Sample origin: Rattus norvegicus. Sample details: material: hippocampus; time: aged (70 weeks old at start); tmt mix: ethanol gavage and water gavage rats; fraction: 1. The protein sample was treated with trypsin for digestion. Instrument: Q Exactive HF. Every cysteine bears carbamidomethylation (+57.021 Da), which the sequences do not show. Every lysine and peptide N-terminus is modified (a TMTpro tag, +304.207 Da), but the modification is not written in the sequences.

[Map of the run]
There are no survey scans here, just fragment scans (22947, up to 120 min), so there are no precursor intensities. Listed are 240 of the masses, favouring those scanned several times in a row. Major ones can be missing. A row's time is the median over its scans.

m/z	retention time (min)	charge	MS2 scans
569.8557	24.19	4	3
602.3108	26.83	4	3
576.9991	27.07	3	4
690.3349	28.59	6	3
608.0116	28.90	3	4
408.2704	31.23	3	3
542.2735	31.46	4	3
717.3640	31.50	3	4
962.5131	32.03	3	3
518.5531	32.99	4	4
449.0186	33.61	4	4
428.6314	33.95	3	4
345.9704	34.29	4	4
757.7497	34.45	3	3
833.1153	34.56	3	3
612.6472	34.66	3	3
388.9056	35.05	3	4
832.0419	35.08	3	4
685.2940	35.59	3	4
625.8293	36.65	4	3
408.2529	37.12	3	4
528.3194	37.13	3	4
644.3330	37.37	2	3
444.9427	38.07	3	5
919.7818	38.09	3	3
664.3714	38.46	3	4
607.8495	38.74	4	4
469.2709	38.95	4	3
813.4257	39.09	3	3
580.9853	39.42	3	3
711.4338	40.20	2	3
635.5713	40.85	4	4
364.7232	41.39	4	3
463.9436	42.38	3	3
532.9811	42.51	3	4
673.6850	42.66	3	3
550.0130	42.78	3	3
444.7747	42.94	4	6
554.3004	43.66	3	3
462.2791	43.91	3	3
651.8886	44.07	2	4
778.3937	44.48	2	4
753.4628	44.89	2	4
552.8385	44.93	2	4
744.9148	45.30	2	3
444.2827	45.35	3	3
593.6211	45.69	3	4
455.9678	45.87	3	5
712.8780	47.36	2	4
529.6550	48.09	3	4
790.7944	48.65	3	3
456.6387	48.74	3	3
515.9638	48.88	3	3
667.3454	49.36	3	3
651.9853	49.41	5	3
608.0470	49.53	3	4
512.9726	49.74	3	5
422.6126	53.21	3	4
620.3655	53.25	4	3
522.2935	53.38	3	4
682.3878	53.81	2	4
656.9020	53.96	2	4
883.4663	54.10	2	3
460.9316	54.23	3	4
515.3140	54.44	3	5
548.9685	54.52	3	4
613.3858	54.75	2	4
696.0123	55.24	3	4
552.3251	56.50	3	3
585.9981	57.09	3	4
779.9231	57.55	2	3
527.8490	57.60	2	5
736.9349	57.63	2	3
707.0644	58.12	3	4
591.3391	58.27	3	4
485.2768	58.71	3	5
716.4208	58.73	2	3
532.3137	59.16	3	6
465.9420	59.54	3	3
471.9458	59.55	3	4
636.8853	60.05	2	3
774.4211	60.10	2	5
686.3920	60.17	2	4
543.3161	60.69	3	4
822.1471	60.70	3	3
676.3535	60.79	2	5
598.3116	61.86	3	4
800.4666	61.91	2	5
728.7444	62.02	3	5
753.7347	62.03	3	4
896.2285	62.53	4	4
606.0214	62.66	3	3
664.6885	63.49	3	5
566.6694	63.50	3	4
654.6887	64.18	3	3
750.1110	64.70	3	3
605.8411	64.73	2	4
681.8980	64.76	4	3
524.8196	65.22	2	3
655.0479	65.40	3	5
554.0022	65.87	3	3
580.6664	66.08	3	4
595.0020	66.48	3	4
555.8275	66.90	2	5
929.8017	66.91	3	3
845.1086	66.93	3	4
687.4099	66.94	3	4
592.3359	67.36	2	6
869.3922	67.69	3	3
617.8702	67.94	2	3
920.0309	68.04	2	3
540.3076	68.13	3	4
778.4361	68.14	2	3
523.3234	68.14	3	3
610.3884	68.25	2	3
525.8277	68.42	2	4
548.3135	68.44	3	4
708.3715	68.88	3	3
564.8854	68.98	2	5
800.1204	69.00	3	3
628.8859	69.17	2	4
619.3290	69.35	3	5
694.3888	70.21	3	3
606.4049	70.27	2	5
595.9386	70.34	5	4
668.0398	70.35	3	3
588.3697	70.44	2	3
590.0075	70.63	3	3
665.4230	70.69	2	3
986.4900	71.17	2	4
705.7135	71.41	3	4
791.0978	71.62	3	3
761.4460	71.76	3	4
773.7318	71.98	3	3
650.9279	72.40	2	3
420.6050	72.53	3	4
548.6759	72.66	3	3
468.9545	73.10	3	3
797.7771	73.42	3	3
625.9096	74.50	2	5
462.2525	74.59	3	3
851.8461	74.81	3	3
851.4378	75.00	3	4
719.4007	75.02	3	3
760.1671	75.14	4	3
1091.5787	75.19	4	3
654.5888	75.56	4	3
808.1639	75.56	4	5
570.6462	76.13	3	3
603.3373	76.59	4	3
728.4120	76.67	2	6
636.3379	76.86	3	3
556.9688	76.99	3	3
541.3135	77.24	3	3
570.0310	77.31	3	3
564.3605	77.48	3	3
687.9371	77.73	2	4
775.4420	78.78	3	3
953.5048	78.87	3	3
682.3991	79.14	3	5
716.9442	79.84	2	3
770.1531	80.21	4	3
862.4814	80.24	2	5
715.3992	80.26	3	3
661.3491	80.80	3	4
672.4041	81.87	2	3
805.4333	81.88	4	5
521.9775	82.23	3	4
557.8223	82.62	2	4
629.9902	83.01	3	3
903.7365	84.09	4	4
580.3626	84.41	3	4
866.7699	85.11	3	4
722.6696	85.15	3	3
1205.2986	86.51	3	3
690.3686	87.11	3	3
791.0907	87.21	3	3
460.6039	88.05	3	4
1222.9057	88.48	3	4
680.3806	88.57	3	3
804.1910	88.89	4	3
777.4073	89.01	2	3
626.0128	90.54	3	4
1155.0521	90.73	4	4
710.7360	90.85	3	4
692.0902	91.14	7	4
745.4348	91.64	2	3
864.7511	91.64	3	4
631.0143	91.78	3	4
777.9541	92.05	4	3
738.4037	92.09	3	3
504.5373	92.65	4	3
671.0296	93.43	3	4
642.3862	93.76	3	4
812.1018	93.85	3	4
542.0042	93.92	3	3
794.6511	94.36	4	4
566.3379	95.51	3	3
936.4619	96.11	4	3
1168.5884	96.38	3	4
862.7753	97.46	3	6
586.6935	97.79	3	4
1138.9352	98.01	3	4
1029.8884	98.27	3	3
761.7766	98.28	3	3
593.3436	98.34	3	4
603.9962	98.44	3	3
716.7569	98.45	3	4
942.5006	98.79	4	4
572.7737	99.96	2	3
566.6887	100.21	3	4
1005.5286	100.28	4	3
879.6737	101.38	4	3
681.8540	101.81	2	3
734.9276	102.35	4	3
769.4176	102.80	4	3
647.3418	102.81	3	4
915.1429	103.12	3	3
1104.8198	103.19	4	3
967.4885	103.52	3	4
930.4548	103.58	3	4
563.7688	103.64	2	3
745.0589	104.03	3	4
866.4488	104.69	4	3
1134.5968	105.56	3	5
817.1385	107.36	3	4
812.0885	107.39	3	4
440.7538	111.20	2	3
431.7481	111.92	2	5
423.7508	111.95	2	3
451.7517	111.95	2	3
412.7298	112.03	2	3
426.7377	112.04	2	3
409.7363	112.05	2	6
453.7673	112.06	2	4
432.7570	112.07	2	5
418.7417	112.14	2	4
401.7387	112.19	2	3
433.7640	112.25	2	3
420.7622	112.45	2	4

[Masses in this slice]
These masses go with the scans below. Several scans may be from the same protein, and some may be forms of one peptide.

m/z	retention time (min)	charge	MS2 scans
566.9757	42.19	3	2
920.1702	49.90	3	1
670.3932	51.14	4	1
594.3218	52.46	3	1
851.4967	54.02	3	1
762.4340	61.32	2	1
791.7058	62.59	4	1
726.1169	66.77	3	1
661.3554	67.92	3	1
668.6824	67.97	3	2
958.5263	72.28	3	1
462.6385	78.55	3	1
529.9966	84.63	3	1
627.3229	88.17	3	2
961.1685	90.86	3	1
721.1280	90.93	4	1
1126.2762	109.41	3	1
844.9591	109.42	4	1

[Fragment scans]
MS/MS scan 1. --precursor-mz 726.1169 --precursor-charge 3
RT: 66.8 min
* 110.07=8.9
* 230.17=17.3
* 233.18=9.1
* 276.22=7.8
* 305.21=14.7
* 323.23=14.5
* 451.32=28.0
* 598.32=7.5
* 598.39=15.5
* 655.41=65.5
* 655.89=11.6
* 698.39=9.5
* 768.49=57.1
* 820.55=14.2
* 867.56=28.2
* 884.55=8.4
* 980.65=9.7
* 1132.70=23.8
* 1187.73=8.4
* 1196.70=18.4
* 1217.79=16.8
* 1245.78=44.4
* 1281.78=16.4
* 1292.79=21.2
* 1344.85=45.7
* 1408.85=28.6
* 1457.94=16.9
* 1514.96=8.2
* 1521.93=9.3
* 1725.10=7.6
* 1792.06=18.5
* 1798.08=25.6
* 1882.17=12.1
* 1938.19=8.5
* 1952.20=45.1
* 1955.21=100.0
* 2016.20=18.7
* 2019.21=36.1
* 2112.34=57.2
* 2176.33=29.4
Annotated peaks: {"y1 +K": 451.32, "y2 +F": 598.39, "y3 +G": 655.41, "y4 +L": 768.49, "y5 +V": 867.56, "y6 +L": 980.65, "y9 +PNT": 1292.79, "y10 +K": 1725.10, "b2 +M(+15.99)K": 884.55, "b5 +PNT": 1196.70, "b7 +LV": 1408.85, "b8 +L": 1521.93, "b2-CH4SO": 820.55, "b5-CH4SO": 1132.70, "b6-CH4SO": 1245.78, "b7-CH4SO": 1344.85, "b8-CH4SO": 1457.94, "b9-CH4SO": 1514.96, "p": 2176.33, "whole tag": 305.21}
Peptide: M(+15.99)KPNTLVLGFK (prob. 0.99)
Source protein: Solute carrier family 12 member 2 (Slc12a2, E9PTX9)

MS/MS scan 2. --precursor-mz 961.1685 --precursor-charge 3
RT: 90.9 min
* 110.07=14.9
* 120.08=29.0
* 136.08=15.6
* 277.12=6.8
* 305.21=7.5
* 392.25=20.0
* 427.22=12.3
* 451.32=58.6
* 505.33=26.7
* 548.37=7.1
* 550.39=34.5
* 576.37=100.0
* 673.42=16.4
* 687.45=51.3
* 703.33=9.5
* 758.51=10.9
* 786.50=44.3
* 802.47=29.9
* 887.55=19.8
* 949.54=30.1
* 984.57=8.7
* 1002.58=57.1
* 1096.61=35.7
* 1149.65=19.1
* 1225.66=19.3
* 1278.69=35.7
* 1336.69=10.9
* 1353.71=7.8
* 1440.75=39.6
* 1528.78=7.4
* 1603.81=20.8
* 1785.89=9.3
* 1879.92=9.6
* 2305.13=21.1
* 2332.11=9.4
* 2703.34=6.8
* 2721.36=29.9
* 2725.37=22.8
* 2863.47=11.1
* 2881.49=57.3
Annotated peaks: {"y1 +K": 451.32, "y2 +V": 550.39, "y3 +H": 687.45, "y4 +D": 802.47, "y5 +F": 949.54, "y6 +F": 1096.61, "y7 +E": 1225.66, "y8 +Q": 1353.71, "y9 +S": 1440.75, "y10 +Y": 1603.81, "y12 +FE": 1879.92, "b1 +S": 392.25, "b2 +I": 505.33, "b3 +A": 576.37, "b4 +P": 673.42, "b5 +I": 786.50, "b6 +T": 887.55, "b7 +D": 1002.58, "b8 +F": 1149.65, "b9 +E": 1278.69, "b11 +YS": 1528.78, "b13 +QE": 1785.89, "b17": 2332.11, "y8-NH3": 1336.69, "b7-H2O": 984.57, "a3": 548.37, "a5": 758.51, "p": 2881.49, "internal FE": 277.12, "internal PITD": 427.22, "internal PITDFE": 703.33, "immonium H": 110.07, "immonium F": 120.08, "immonium Y": 136.08, "whole tag": 305.21}
Peptide: SIAPITDFEYSQEFFDHVK (prob. 0.99)
Source protein: Guanine nucleotide-binding protein G(olf) subunit alpha (Gnal, P38406)

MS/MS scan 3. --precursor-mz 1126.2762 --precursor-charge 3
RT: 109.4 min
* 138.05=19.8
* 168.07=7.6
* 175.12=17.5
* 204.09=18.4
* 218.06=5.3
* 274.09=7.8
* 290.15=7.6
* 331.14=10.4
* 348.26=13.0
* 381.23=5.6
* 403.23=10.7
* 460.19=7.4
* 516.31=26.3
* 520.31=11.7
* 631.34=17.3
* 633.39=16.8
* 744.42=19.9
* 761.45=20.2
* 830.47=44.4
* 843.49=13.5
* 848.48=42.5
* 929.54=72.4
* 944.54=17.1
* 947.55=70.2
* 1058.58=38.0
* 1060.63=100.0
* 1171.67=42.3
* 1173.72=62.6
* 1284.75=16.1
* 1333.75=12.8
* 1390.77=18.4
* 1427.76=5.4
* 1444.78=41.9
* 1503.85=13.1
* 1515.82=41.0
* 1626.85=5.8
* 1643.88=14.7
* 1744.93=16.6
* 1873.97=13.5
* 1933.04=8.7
Annotated peaks: {"y1 +R": 175.12, "y2 +D": 290.15, "y3 +L": 403.23, "y4 +L": 516.31, "y5 +D": 631.34, "y6 +L": 744.42, "y7 +V": 843.49, "y8 +T": 944.54, "y9 +N": 1058.58, "y10 +L": 1171.67, "y11 +I": 1284.75, "y12 +C": 1444.78, "y13 +A": 1515.82, "y14 +Q": 1643.88, "y15 +T": 1744.93, "y16 +E": 1873.97, "b2 +SQ": 520.31, "b3 +L": 633.39, "b4 +Q": 761.45, "b5 +S": 848.48, "b6 +V": 947.55, "b7 +L": 1060.63, "b8 +L": 1173.72, "b9 +C": 1333.75, "b10 +G": 1390.77, "b11 +I": 1503.85, "b15": 1933.04, "y12-NH3": 1427.76, "y14-NH3": 1626.85, "b5-H2O": 830.47, "b6-H2O": 929.54, "internal CG": 218.06, "internal LCG": 331.14, "internal CGIE": 460.19}
Peptide: SQLQSVLLCGIETQACILNTVLDLLDR (prob. 0.99)
Source protein: Isochorismatase domain containing 2A (Isoc2a, A0A8I6GL72)

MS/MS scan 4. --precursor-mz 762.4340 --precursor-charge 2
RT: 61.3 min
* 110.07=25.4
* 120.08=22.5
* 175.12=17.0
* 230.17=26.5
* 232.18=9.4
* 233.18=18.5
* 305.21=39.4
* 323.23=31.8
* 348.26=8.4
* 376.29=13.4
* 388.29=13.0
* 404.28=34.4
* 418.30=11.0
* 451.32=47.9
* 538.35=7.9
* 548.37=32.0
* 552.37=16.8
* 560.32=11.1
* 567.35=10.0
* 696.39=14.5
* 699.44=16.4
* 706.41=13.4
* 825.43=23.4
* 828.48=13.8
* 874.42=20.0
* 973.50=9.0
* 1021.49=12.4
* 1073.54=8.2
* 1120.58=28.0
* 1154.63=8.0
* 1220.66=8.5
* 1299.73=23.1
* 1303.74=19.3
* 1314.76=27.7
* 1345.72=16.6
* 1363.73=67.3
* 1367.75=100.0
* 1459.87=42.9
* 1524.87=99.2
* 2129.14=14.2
Annotated peaks: {"y1 +K": 451.32, "y2 +T": 552.37, "y3 +F": 699.44, "y4 +E": 828.48, "y6 +YE": 1120.58, "b1 +V": 404.28, "b2 +Y": 567.35, "b3 +E": 696.39, "b4 +E": 825.43, "b6 +FT": 1073.54, "a1": 376.29, "immonium F": 120.08, "whole tag": 305.21}
Peptide: VYEEFTK (prob. 0.99)
Source protein: Integrator complex subunit 4 (Ints4, A0ABK0M8R3)

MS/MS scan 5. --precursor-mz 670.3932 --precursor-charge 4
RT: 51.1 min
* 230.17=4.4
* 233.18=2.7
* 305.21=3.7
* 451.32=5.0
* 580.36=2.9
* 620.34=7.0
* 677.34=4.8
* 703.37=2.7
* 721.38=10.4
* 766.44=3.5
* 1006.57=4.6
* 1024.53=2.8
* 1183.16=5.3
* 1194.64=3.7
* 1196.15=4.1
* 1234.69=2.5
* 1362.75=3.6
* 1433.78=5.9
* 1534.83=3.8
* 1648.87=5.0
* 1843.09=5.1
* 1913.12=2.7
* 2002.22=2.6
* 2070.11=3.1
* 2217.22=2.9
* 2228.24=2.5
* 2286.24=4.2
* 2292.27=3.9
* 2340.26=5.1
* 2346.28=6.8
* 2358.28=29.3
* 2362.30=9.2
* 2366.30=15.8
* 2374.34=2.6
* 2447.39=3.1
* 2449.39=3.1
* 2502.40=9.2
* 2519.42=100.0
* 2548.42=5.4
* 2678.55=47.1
Annotated peaks: {"y1 +K": 451.32, "y2 +E": 580.36, "y3 +W": 766.44, "y5 +EE": 1024.53, "y8 +KLK": 2002.22, "b3 +EQD": 677.34, "b8": 1913.12, "b10 +WE": 2228.24, "p": 2678.55, "whole tag": 305.21}
Peptide: EQDKLKEEWEK (prob. 0.90)
Source protein: LIM and calponin homology domains 1 (Limch1, A0A8I5XVC5)

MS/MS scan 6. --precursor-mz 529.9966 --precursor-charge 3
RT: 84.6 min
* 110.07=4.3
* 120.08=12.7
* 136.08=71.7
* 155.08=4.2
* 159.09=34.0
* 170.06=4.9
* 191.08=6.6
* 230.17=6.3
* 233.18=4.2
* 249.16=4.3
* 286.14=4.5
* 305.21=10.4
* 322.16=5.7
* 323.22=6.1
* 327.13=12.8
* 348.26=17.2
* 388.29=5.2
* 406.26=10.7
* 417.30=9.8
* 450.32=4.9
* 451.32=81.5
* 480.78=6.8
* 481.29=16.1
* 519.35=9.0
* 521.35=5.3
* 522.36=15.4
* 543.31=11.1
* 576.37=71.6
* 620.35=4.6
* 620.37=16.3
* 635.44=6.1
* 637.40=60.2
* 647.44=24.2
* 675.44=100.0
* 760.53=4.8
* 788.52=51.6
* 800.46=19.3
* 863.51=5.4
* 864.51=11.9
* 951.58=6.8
Annotated peaks: {"y1 +K": 451.32, "y2 +W": 637.40, "y3 +Y": 800.46, "b1 +T": 406.26, "b2 +L": 519.35, "b3 +G": 576.37, "b4 +V": 675.44, "b5 +L": 788.52, "b6 +Y": 951.58, "y2-NH3": 620.37, "a4": 647.44, "a5": 760.53, "immonium Y": 136.08, "immonium W": 159.09, "whole tag": 305.21}
Peptide: TLGVLYWK (prob. 0.99)
Source protein: Acireductone dioxygenase (Adi1, Q562C9)

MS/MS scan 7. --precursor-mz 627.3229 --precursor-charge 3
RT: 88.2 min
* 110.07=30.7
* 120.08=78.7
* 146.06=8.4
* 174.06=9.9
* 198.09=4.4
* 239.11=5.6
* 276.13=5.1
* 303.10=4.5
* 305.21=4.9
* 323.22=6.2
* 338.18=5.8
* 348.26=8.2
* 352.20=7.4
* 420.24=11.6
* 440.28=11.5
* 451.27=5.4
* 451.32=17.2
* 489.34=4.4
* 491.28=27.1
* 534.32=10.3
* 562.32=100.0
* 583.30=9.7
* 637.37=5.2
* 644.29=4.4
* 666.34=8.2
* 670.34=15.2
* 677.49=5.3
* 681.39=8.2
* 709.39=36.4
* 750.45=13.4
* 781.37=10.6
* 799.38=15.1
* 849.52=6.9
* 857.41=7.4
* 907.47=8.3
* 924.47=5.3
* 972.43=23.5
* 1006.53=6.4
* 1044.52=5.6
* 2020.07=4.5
Annotated peaks: {"y7": 857.41, "b1 +D": 420.24, "b2 +A": 491.28, "b3 +A": 562.32, "b4 +F": 709.39, "b6 +QS": 924.47, "a3": 534.32, "a4": 681.39, "internal TH": 239.11, "internal FQ": 276.13, "internal THV": 338.18, "internal LTH": 352.20, "internal VLTH": 451.27, "immonium H": 110.07, "immonium F": 120.08, "whole tag": 305.21}
Peptide: DAAFQSVLTHVCLD (prob. 0.90)
Source protein: Outer mitochondrial transmembrane helix translocase (Atad1, Q505J9)

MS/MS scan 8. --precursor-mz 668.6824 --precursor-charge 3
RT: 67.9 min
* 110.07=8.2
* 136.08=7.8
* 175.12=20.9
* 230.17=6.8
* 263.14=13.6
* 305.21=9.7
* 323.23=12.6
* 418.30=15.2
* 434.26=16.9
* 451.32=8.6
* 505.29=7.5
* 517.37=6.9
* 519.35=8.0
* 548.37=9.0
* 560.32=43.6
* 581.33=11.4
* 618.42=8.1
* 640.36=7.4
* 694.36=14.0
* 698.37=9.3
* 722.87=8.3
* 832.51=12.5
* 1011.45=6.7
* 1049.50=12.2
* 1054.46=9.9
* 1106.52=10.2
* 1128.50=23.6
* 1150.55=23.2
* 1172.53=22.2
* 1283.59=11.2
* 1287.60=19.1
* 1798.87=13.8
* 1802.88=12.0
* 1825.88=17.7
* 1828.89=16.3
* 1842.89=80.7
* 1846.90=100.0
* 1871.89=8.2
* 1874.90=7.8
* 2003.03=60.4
Annotated peaks: {"y1 +R": 175.12, "y5": 560.32, "y10": 1049.50, "y11 +T": 1150.55, "b1 +L": 418.30, "b2 +T": 519.35, "b3 +V": 618.42, "immonium Y": 136.08, "whole tag": 305.21}
Peptide: LTVVDTPGYGDAINSR and a sodium ion in place of a proton (+21.982 Da), position not fixed by the fragments (prob. 0.40)
Source protein: Septin-2 (Septin2, Q91Y81), if the peptide is right

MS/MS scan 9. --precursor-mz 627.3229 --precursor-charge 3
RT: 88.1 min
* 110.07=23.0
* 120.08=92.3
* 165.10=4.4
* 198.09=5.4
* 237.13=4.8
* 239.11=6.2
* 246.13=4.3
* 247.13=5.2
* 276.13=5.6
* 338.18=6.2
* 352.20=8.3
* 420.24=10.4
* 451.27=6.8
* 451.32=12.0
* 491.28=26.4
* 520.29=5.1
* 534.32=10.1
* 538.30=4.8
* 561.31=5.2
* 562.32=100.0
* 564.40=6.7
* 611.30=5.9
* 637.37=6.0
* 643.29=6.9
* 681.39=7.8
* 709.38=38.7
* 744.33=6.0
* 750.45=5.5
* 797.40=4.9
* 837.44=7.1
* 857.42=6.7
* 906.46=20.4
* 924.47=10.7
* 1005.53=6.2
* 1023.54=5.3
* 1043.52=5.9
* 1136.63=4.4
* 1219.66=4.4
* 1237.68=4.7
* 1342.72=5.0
The same precursor as scan 7 and at about the same time. Shared peaks include that scan's b1, b2, b3, b4, b6 and y7.
Annotated peaks: {"y2 +LD": 247.13, "y5 +HVC": 643.29, "y6 +T": 744.33, "y7 +L": 857.42, "y9 +SV": 1043.52, "b1 +D": 420.24, "b2 +A": 491.28, "b3 +A": 562.32, "b4 +F": 709.38, "b5 +Q": 837.44, "b6 +S": 924.47, "b7 +V": 1023.54, "b8 +L": 1136.63, "b9 +T": 1237.68, "b6-H2O": 906.46, "b7-H2O": 1005.53, "b9-H2O": 1219.66, "a3": 534.32, "a4": 681.39, "internal HV": 237.13, "internal TH": 239.11, "internal FQ": 276.13, "internal THV": 338.18, "internal LTH": 352.20, "internal VLTH": 451.27, "immonium H": 110.07, "immonium F": 120.08}
Peptide: DAAFQSVLTHVCLD (prob. 0.99)
Source protein: Outer mitochondrial transmembrane helix translocase (Atad1, Q505J9)

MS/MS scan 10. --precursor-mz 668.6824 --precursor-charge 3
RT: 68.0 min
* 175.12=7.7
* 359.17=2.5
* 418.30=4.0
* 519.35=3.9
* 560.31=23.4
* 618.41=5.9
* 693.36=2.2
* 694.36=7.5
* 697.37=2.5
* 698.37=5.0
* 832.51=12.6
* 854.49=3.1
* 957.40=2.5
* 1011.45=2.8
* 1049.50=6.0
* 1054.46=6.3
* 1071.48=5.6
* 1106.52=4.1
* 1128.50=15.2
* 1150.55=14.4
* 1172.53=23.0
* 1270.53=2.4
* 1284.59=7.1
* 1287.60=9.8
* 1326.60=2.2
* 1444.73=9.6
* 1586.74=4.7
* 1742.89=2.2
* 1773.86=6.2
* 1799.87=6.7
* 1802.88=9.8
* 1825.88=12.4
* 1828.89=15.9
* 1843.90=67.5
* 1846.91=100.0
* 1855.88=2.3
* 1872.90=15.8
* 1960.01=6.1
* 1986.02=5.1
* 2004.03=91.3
Annotated peaks: {"y1 +R": 175.12, "y5": 560.31, "y10": 1049.50, "y11 +T": 1150.55, "y15": 1586.74, "b1 +L": 418.30, "b2 +T": 519.35, "b3 +V": 618.41, "b5 +VD(+21.98)": 854.49, "b11": 1444.73, "b14 +AIN": 1742.89, "y3-NH3": 359.17, "y12-NH3": 1270.53, "p": 2004.03}
Peptide: LTVVDTPGYGDAINSR + a sodium ion in place of a proton (+21.982 Da) (site open) (prob. 0.90)
Source protein: Septin-2 (Septin2, Q91Y81)

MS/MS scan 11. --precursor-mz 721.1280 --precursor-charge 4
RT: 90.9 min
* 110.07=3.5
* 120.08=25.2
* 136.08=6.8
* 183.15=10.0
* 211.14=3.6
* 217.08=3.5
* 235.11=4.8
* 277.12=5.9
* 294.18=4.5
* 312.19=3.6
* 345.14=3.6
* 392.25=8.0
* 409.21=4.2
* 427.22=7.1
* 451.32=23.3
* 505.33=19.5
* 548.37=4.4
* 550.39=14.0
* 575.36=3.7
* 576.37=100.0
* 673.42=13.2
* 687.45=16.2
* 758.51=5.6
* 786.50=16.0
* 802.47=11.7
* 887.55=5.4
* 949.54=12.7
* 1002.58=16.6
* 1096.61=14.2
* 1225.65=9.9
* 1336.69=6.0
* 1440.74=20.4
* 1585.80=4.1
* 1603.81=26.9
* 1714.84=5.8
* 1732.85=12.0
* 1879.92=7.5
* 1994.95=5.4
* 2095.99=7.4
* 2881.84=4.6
Same neutral mass as scan 2, at another charge and at about the same time. Recurring here: that scan's y3, y4, y5, y6, y7, y9, y10 and y12.
Annotated peaks: {"y1 +K": 451.32, "y2 +V": 550.39, "y3 +H": 687.45, "y4 +D": 802.47, "y5 +F": 949.54, "y6 +F": 1096.61, "y7 +E": 1225.65, "y9 +SQ": 1440.74, "y10 +Y": 1603.81, "y11 +E": 1732.85, "y12 +F": 1879.92, "y13 +D": 1994.95, "y14 +T": 2095.99, "b1 +S": 392.25, "b2 +I": 505.33, "b3 +A": 576.37, "b4 +P": 673.42, "b5 +I": 786.50, "b6 +T": 887.55, "b7 +D": 1002.58, "y8-NH3": 1336.69, "y10-H2O": 1585.80, "y11-H2O": 1714.84, "a3": 548.37, "a5": 758.51, "internal PI-CO": 183.15, "internal PI": 211.14, "internal TD": 217.08, "internal FE": 277.12, "internal PIT-H2O": 294.18, "internal PIT": 312.19, "internal SQE": 345.14, "internal PITD": 427.22, "immonium H": 110.07, "immonium F": 120.08, "immonium Y": 136.08}
Peptide: SIAPITDFEYSQEFFDHVK (prob. 0.99)
Source protein: Guanine nucleotide-binding protein G(olf) subunit alpha (Gnal, P38406)

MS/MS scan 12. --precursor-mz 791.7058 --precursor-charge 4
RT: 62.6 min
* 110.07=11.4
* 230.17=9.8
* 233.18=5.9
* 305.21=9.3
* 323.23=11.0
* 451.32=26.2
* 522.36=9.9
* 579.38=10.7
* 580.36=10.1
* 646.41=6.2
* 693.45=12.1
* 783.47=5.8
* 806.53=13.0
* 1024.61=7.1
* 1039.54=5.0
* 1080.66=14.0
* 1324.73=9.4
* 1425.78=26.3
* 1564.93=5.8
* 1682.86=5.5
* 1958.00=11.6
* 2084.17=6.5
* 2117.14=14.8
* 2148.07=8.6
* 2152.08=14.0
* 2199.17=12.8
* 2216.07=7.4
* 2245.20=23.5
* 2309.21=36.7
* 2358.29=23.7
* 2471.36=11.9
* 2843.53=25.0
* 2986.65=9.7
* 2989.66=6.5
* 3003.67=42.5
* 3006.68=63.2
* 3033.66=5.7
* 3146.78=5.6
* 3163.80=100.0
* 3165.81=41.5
Annotated peaks: {"y1 +K": 451.32, "y2 +E": 580.36, "y3 +L": 693.45, "y4 +L": 806.53, "y12": 2084.17, "y13 +N(+0.98)": 2199.17, "b4": 1080.66, "b6 +ED": 1324.73, "b10": 2117.14, "b11 +Q": 2245.20, "b12 +I": 2358.29, "b13 +L": 2471.36, "p": 3163.80, "whole tag": 305.21}
Peptide: KVEN(+0.98)EDMNKDQILLEK (prob. 0.98)
Source protein: Septin-2 (Septin2, Q91Y81)

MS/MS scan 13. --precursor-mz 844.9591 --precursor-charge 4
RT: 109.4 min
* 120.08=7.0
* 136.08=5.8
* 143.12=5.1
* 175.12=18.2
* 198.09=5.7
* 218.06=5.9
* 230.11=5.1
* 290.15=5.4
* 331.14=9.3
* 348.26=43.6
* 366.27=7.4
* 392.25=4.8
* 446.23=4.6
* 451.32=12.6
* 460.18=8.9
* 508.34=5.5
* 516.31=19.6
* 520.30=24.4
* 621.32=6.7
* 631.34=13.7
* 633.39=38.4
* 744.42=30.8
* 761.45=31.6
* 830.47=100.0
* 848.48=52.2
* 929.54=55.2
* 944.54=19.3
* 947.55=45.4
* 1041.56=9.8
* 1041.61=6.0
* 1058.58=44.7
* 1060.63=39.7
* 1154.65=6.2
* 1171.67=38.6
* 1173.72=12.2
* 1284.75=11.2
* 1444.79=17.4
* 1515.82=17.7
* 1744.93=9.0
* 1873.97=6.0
Same neutral mass as scan 3, at another charge and at about the same time. Shared peaks include that scan's y8, y9, y10, y11, y12, y13, y15 and y16.
Annotated peaks: {"y1 +R": 175.12, "y2 +D": 290.15, "y4 +LL": 516.31, "y5 +D": 631.34, "y6 +L": 744.42, "y8 +TV": 944.54, "y9 +N": 1058.58, "y10 +L": 1171.67, "y11 +I": 1284.75, "y12 +C": 1444.79, "y13 +A": 1515.82, "y15 +TQ": 1744.93, "y16 +E": 1873.97, "b1 +S": 392.25, "b2 +Q": 520.30, "b3 +L": 633.39, "b4 +Q": 761.45, "b5 +S": 848.48, "b6 +V": 947.55, "b7 +L": 1060.63, "b8 +L": 1173.72, "y9-NH3": 1041.56, "y10-NH3": 1154.65, "b5-H2O": 830.47, "b6-H2O": 929.54, "internal CG": 218.06, "internal TQ": 230.11, "internal LCG": 331.14, "internal CGIE": 460.18}
Peptide: SQLQSVLLCGIETQACILNTVLDLLDR (prob. 0.99)
Source protein: Isochorismatase domain containing 2A (Isoc2a, A0A8I6GL72)

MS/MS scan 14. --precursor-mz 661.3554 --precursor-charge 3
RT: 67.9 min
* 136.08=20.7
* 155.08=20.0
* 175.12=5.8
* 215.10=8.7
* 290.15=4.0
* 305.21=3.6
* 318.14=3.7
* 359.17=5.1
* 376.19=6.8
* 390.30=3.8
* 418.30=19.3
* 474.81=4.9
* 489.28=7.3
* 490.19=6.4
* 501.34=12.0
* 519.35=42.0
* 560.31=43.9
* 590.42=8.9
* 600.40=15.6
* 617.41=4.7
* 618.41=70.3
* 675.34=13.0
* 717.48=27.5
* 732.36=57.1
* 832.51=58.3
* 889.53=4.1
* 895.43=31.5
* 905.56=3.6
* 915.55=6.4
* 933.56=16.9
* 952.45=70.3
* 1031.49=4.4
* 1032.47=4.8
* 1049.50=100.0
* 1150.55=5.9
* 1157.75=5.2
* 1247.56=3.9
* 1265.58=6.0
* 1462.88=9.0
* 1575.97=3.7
Compared with scan 10, this peptide measures about 21.98 Da lighter. The peaks in common include that scan's b1, b2, b3, y1, y5, y10 and y11. Moved by the same mass: that scan's b5 to 832.51.
Annotated peaks: {"y1 +R": 175.12, "y3 +NS": 376.19, "y4 +I": 489.28, "y5 +A": 560.31, "y6 +D": 675.34, "y7 +G": 732.36, "y8 +Y": 895.43, "y9 +G": 952.45, "y10 +P": 1049.50, "y11 +T": 1150.55, "y12 +D": 1265.58, "b1 +L": 418.30, "b2 +T": 519.35, "b3 +V": 618.41, "b4 +V": 717.48, "b5 +D": 832.51, "b6 +T": 933.56, "y3-NH3": 359.17, "y10-H2O": 1031.49, "y10-NH3": 1032.47, "y12-H2O": 1247.56, "b2-H2O": 501.34, "b3-H2O": 600.40, "b6-H2O": 915.55, "a1": 390.30, "a3": 590.42, "a6": 905.56, "internal PG": 155.08, "internal VD": 215.10, "internal PGY": 318.14, "internal PGYGD": 490.19, "immonium Y": 136.08, "whole tag": 305.21}
Peptide: LTVVDTPGYGDAINSR (prob. 0.99)
Source protein: Septin-2 (Septin2, Q91Y81)

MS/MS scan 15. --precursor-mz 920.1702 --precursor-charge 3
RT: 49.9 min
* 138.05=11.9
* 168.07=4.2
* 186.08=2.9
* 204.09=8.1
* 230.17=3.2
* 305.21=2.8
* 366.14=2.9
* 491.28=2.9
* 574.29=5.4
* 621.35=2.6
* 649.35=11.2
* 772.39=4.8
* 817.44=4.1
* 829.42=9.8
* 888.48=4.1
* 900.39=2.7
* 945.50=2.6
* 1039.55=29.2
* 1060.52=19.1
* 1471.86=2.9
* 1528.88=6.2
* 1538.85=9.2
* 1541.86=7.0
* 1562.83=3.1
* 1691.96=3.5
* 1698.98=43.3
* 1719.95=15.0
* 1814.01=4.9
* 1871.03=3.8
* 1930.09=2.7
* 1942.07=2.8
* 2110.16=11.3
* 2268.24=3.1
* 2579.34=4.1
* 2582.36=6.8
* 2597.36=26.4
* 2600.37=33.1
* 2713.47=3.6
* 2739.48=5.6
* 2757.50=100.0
Annotated peaks: {"y5": 574.29, "y7 +PT": 772.39, "y8 +G": 829.42, "y10 +PL": 1039.55, "y11 +K": 1471.86, "y12 +G": 1528.88, "y14 +GL": 1698.98, "y15 +D": 1814.01, "y16 +G": 1871.03, "y17 +A": 1942.07, "y19 +PA": 2110.16, "y21 +GT": 2268.24, "b2 +GE": 491.28, "b4 +GT": 649.35, "b6 +PA": 817.44, "b7 +A": 888.48, "b8 +G": 945.50, "b9 +D": 1060.52, "b13": 1719.95, "b15 +PL": 1930.09, "a4": 621.35, "a13": 1691.96, "whole tag": 305.21}
Peptide: GEGTPAAGDGLGKPLGPTPSQSR (prob. 0.99)
Source protein: Solute carrier family 12 member 2 (Slc12a2, E9PTX9)

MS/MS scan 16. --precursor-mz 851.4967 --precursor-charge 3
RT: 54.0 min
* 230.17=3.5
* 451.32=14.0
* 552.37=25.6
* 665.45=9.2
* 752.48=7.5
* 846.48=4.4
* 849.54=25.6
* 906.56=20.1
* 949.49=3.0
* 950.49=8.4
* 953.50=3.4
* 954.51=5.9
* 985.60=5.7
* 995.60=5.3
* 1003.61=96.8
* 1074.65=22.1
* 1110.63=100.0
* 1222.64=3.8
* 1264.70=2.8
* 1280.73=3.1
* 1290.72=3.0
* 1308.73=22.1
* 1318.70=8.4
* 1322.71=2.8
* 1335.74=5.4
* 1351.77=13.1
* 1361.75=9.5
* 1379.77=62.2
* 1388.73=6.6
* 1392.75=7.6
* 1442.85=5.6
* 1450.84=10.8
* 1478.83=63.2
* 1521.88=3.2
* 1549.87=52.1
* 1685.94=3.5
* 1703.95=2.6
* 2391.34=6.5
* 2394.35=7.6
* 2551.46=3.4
Annotated peaks: {"y1 +K": 451.32, "y2 +T": 552.37, "y3 +L": 665.45, "y4 +S": 752.48, "y5 +P": 849.54, "y6 +G": 906.56, "y7 +P": 1003.61, "y8 +A": 1074.65, "y12": 1442.85, "b3 +EKE": 995.60, "b4 +D": 1110.63, "b6 +PT": 1308.73, "b7 +A": 1379.77, "b8 +V": 1478.83, "b9 +A": 1549.87, "b11 +PG": 1703.95, "y7-H2O": 985.60, "b6-H2O": 1290.72, "b7-H2O": 1361.75, "b11-H2O": 1685.94, "a6": 1280.73, "a7": 1351.77, "a8": 1450.84, "a9": 1521.88}
Peptide: EKEDPTAVAPGPSLTK (prob. 0.99)
Source protein: LIM and calponin homology domains 1 (Limch1, A0A8I5XVC5)

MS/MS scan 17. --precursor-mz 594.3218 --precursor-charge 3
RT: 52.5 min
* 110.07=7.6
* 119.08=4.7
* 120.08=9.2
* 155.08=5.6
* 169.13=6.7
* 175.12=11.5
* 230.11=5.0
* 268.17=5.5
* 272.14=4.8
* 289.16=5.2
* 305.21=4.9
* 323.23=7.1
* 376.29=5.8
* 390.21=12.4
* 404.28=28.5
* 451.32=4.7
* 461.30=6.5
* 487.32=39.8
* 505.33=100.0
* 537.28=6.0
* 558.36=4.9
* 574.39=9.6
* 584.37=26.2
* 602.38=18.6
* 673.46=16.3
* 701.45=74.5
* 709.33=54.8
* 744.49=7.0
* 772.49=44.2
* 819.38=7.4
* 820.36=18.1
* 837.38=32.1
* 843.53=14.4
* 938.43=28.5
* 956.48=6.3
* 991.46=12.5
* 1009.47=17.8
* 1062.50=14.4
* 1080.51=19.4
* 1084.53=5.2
Annotated peaks: {"y1 +R": 175.12, "y2 +N": 289.16, "y3 +T": 390.21, "y4 +F": 537.28, "y6 +DG": 709.33, "y7 +Q": 837.38, "y8 +T": 938.43, "y9 +A": 1009.47, "y10 +A": 1080.51, "b1 +V": 404.28, "b2 +T": 505.33, "b3 +P": 602.38, "b4 +V": 701.45, "b5 +A": 772.49, "b6 +A": 843.53, "y2-NH3": 272.14, "y7-H2O": 819.38, "y7-NH3": 820.36, "y9-H2O": 991.46, "y10-H2O": 1062.50, "b2-H2O": 487.32, "b3-H2O": 584.37, "a1": 376.29, "a3": 574.39, "a4": 673.46, "a5": 744.49, "internal TQ": 230.11, "internal PVA": 268.17, "immonium F": 120.08, "whole tag": 305.21}
Peptide: VTPVAATQDGFTNR (prob. 0.99)
Source protein: Secretogranin-3 (Scg3, F1M7L6)

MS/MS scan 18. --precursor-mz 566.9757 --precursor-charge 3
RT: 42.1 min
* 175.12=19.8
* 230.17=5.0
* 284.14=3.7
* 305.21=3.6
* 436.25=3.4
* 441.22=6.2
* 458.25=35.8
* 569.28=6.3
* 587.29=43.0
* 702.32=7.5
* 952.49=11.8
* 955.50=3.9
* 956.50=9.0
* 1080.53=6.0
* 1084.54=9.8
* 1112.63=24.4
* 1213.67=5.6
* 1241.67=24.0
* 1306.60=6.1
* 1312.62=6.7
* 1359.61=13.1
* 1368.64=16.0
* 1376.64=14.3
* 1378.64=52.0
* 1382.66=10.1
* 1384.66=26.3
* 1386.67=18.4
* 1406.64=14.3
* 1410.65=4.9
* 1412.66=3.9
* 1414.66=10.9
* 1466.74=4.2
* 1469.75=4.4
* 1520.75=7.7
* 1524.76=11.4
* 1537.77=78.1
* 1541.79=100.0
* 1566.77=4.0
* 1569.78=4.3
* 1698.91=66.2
Annotated peaks: {"y1 +R": 175.12, "y3 +PW": 458.25, "y4 +E": 587.29, "y5 +D": 702.32, "b1 +M": 436.25, "b4 +KED": 1112.63, "b5 +E": 1241.67, "y3-NH3": 441.22, "y4-H2O": 569.28, "a5": 1213.67, "p": 1698.91, "whole tag": 305.21}
Peptide: MKEDEPWR (prob. 0.99)
Source protein: Solute carrier family 12 member 2 (Slc12a2, E9PTX9)

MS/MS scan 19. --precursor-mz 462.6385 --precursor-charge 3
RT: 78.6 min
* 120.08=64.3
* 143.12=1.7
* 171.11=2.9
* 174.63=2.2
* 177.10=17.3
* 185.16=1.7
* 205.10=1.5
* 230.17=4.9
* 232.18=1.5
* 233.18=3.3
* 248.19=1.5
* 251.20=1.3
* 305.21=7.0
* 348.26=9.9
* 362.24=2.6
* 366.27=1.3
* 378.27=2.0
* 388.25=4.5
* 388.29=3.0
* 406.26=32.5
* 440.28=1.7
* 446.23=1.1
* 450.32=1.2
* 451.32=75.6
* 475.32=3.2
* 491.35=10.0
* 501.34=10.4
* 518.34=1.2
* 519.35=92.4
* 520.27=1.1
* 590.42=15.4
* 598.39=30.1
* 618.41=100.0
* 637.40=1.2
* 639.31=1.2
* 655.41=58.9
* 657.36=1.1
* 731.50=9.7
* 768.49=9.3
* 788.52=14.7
Relative to scan 1, the neutral mass is about 790.44 Da lighter. Shared peaks include scan 1's y1, y2, y3 and y4. Moved by the same mass: that scan's b5 to 406.26 (b1 here), b7 to 618.41 (b3 here), b8 to 731.50 (b4 here).
Annotated peaks: {"y1 +K": 451.32, "y2 +F": 598.39, "y3 +G": 655.41, "y4 +L": 768.49, "b1 +T": 406.26, "b2 +L": 519.35, "b3 +V": 618.41, "b4 +L": 731.50, "b5 +G": 788.52, "y3-H2O": 637.40, "b2-H2O": 501.34, "a1": 378.27, "a2": 491.35, "a3": 590.42, "internal LG-CO": 143.12, "internal LG": 171.11, "internal GF-CO": 177.10, "internal GF": 205.10, "immonium F": 120.08, "whole tag": 305.21}
Peptide: TLVLGFK (prob. 0.99)
Source protein: Solute carrier family 12 member 2 (Slc12a2, E9PTX9)

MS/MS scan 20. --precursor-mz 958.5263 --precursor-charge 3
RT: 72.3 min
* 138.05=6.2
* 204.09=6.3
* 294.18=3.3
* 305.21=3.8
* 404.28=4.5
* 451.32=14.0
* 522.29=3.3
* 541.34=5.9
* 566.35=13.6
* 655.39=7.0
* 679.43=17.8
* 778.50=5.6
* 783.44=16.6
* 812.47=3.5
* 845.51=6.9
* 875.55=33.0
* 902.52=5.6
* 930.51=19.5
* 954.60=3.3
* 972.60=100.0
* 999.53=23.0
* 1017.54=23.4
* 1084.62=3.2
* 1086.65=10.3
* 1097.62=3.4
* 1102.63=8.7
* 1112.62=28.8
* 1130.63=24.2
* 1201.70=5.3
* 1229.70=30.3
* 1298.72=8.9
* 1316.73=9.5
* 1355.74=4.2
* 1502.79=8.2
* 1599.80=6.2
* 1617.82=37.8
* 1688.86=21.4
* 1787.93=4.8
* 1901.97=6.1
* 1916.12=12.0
Annotated peaks: {"y1 +K": 451.32, "y2 +D": 566.35, "y3 +I": 679.43, "y4 +V": 778.50, "y5 +P": 875.55, "y6 +P": 972.60, "y7 +N": 1086.65, "b1 +V": 404.28, "b2 +H": 541.34, "b3 +N": 655.39, "b4 +Q": 783.44, "b5 +F": 930.51, "b6 +S": 1017.54, "b7 +L": 1130.63, "b8 +V": 1229.70, "b9 +S": 1316.73, "b11 +GE": 1502.79, "b12 +D": 1617.82, "b13 +A": 1688.86, "b14 +V": 1787.93, "b15 +N": 1901.97, "y6-H2O": 954.60, "b6-H2O": 999.53, "b7-H2O": 1112.62, "b9-H2O": 1298.72, "b10-H2O": 1355.74, "b12-H2O": 1599.80, "a5": 902.52, "a7": 1102.63, "a8": 1201.70, "internal PPV": 294.18, "internal PPVID": 522.29, "whole tag": 305.21}
Peptide: VHNQFSLVSGEDAVNPPVIDK (prob. 0.99)
Source protein: Vacuolar protein sorting 13 homolog C (Vps13c, A0A8I5ZMR7)

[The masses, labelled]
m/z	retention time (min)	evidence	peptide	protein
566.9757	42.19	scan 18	MKEDEPWR	Slc12a2
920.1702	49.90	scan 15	GEGTPAAGDGLGKPLGPTPSQSR	Slc12a2
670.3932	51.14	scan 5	EQDKLKEEWEK	Limch1
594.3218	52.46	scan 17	VTPVAATQDGFTNR	Scg3
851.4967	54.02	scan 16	EKEDPTAVAPGPSLTK	Limch1
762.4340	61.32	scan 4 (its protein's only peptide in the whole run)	VYEEFTK	Ints4 (rests on one peptide)
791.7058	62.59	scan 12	KVEN(+0.98)EDMNKDQILLEK	Septin2
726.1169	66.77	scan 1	M(+15.99)KPNTLVLGFK	Slc12a2
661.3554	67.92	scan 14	LTVVDTPGYGDAINSR	Septin2
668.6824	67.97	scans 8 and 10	LTVVDTPGYGDAINSR with a sodium ion in place of a proton (+21.982 Da) (unlocalised)	Septin2
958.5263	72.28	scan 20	VHNQFSLVSGEDAVNPPVIDK	Vps13c
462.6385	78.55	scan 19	TLVLGFK	Slc12a2
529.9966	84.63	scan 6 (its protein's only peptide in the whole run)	TLGVLYWK	Adi1 (rests on one peptide)
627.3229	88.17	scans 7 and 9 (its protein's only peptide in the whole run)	DAAFQSVLTHVCLD	Atad1 (rests on one peptide)
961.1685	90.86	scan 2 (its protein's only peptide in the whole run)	SIAPITDFEYSQEFFDHVK	Gnal (rests on one peptide)
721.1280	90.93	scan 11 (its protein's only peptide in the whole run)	SIAPITDFEYSQEFFDHVK	Gnal (rests on one peptide)
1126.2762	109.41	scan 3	SQLQSVLLCGIETQACILNTVLDLLDR	Isoc2a
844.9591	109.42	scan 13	SQLQSVLLCGIETQACILNTVLDLLDR	Isoc2a

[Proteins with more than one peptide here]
- Scans 1, 15, 18 and 19: 4 peptides of Solute carrier family 12 member 2 (Slc12a2, E9PTX9). These scans cover residues 54-76, 870-880 and 1117-1124 of its 1203 residues.
- Scans 5 and 16: 2 peptides of LIM and calponin homology domains 1 (Limch1, A0A8I5XVC5). These scans cover residues 1025-1040 and 1269-1279 of its 1561 residues.
- Scans 10, 12 and 14: 2 peptides of Septin-2 (Septin2, Q91Y81). These scans cover residues 97-112 and 310-325 of its 361 residues. Scan 8 may belong here too.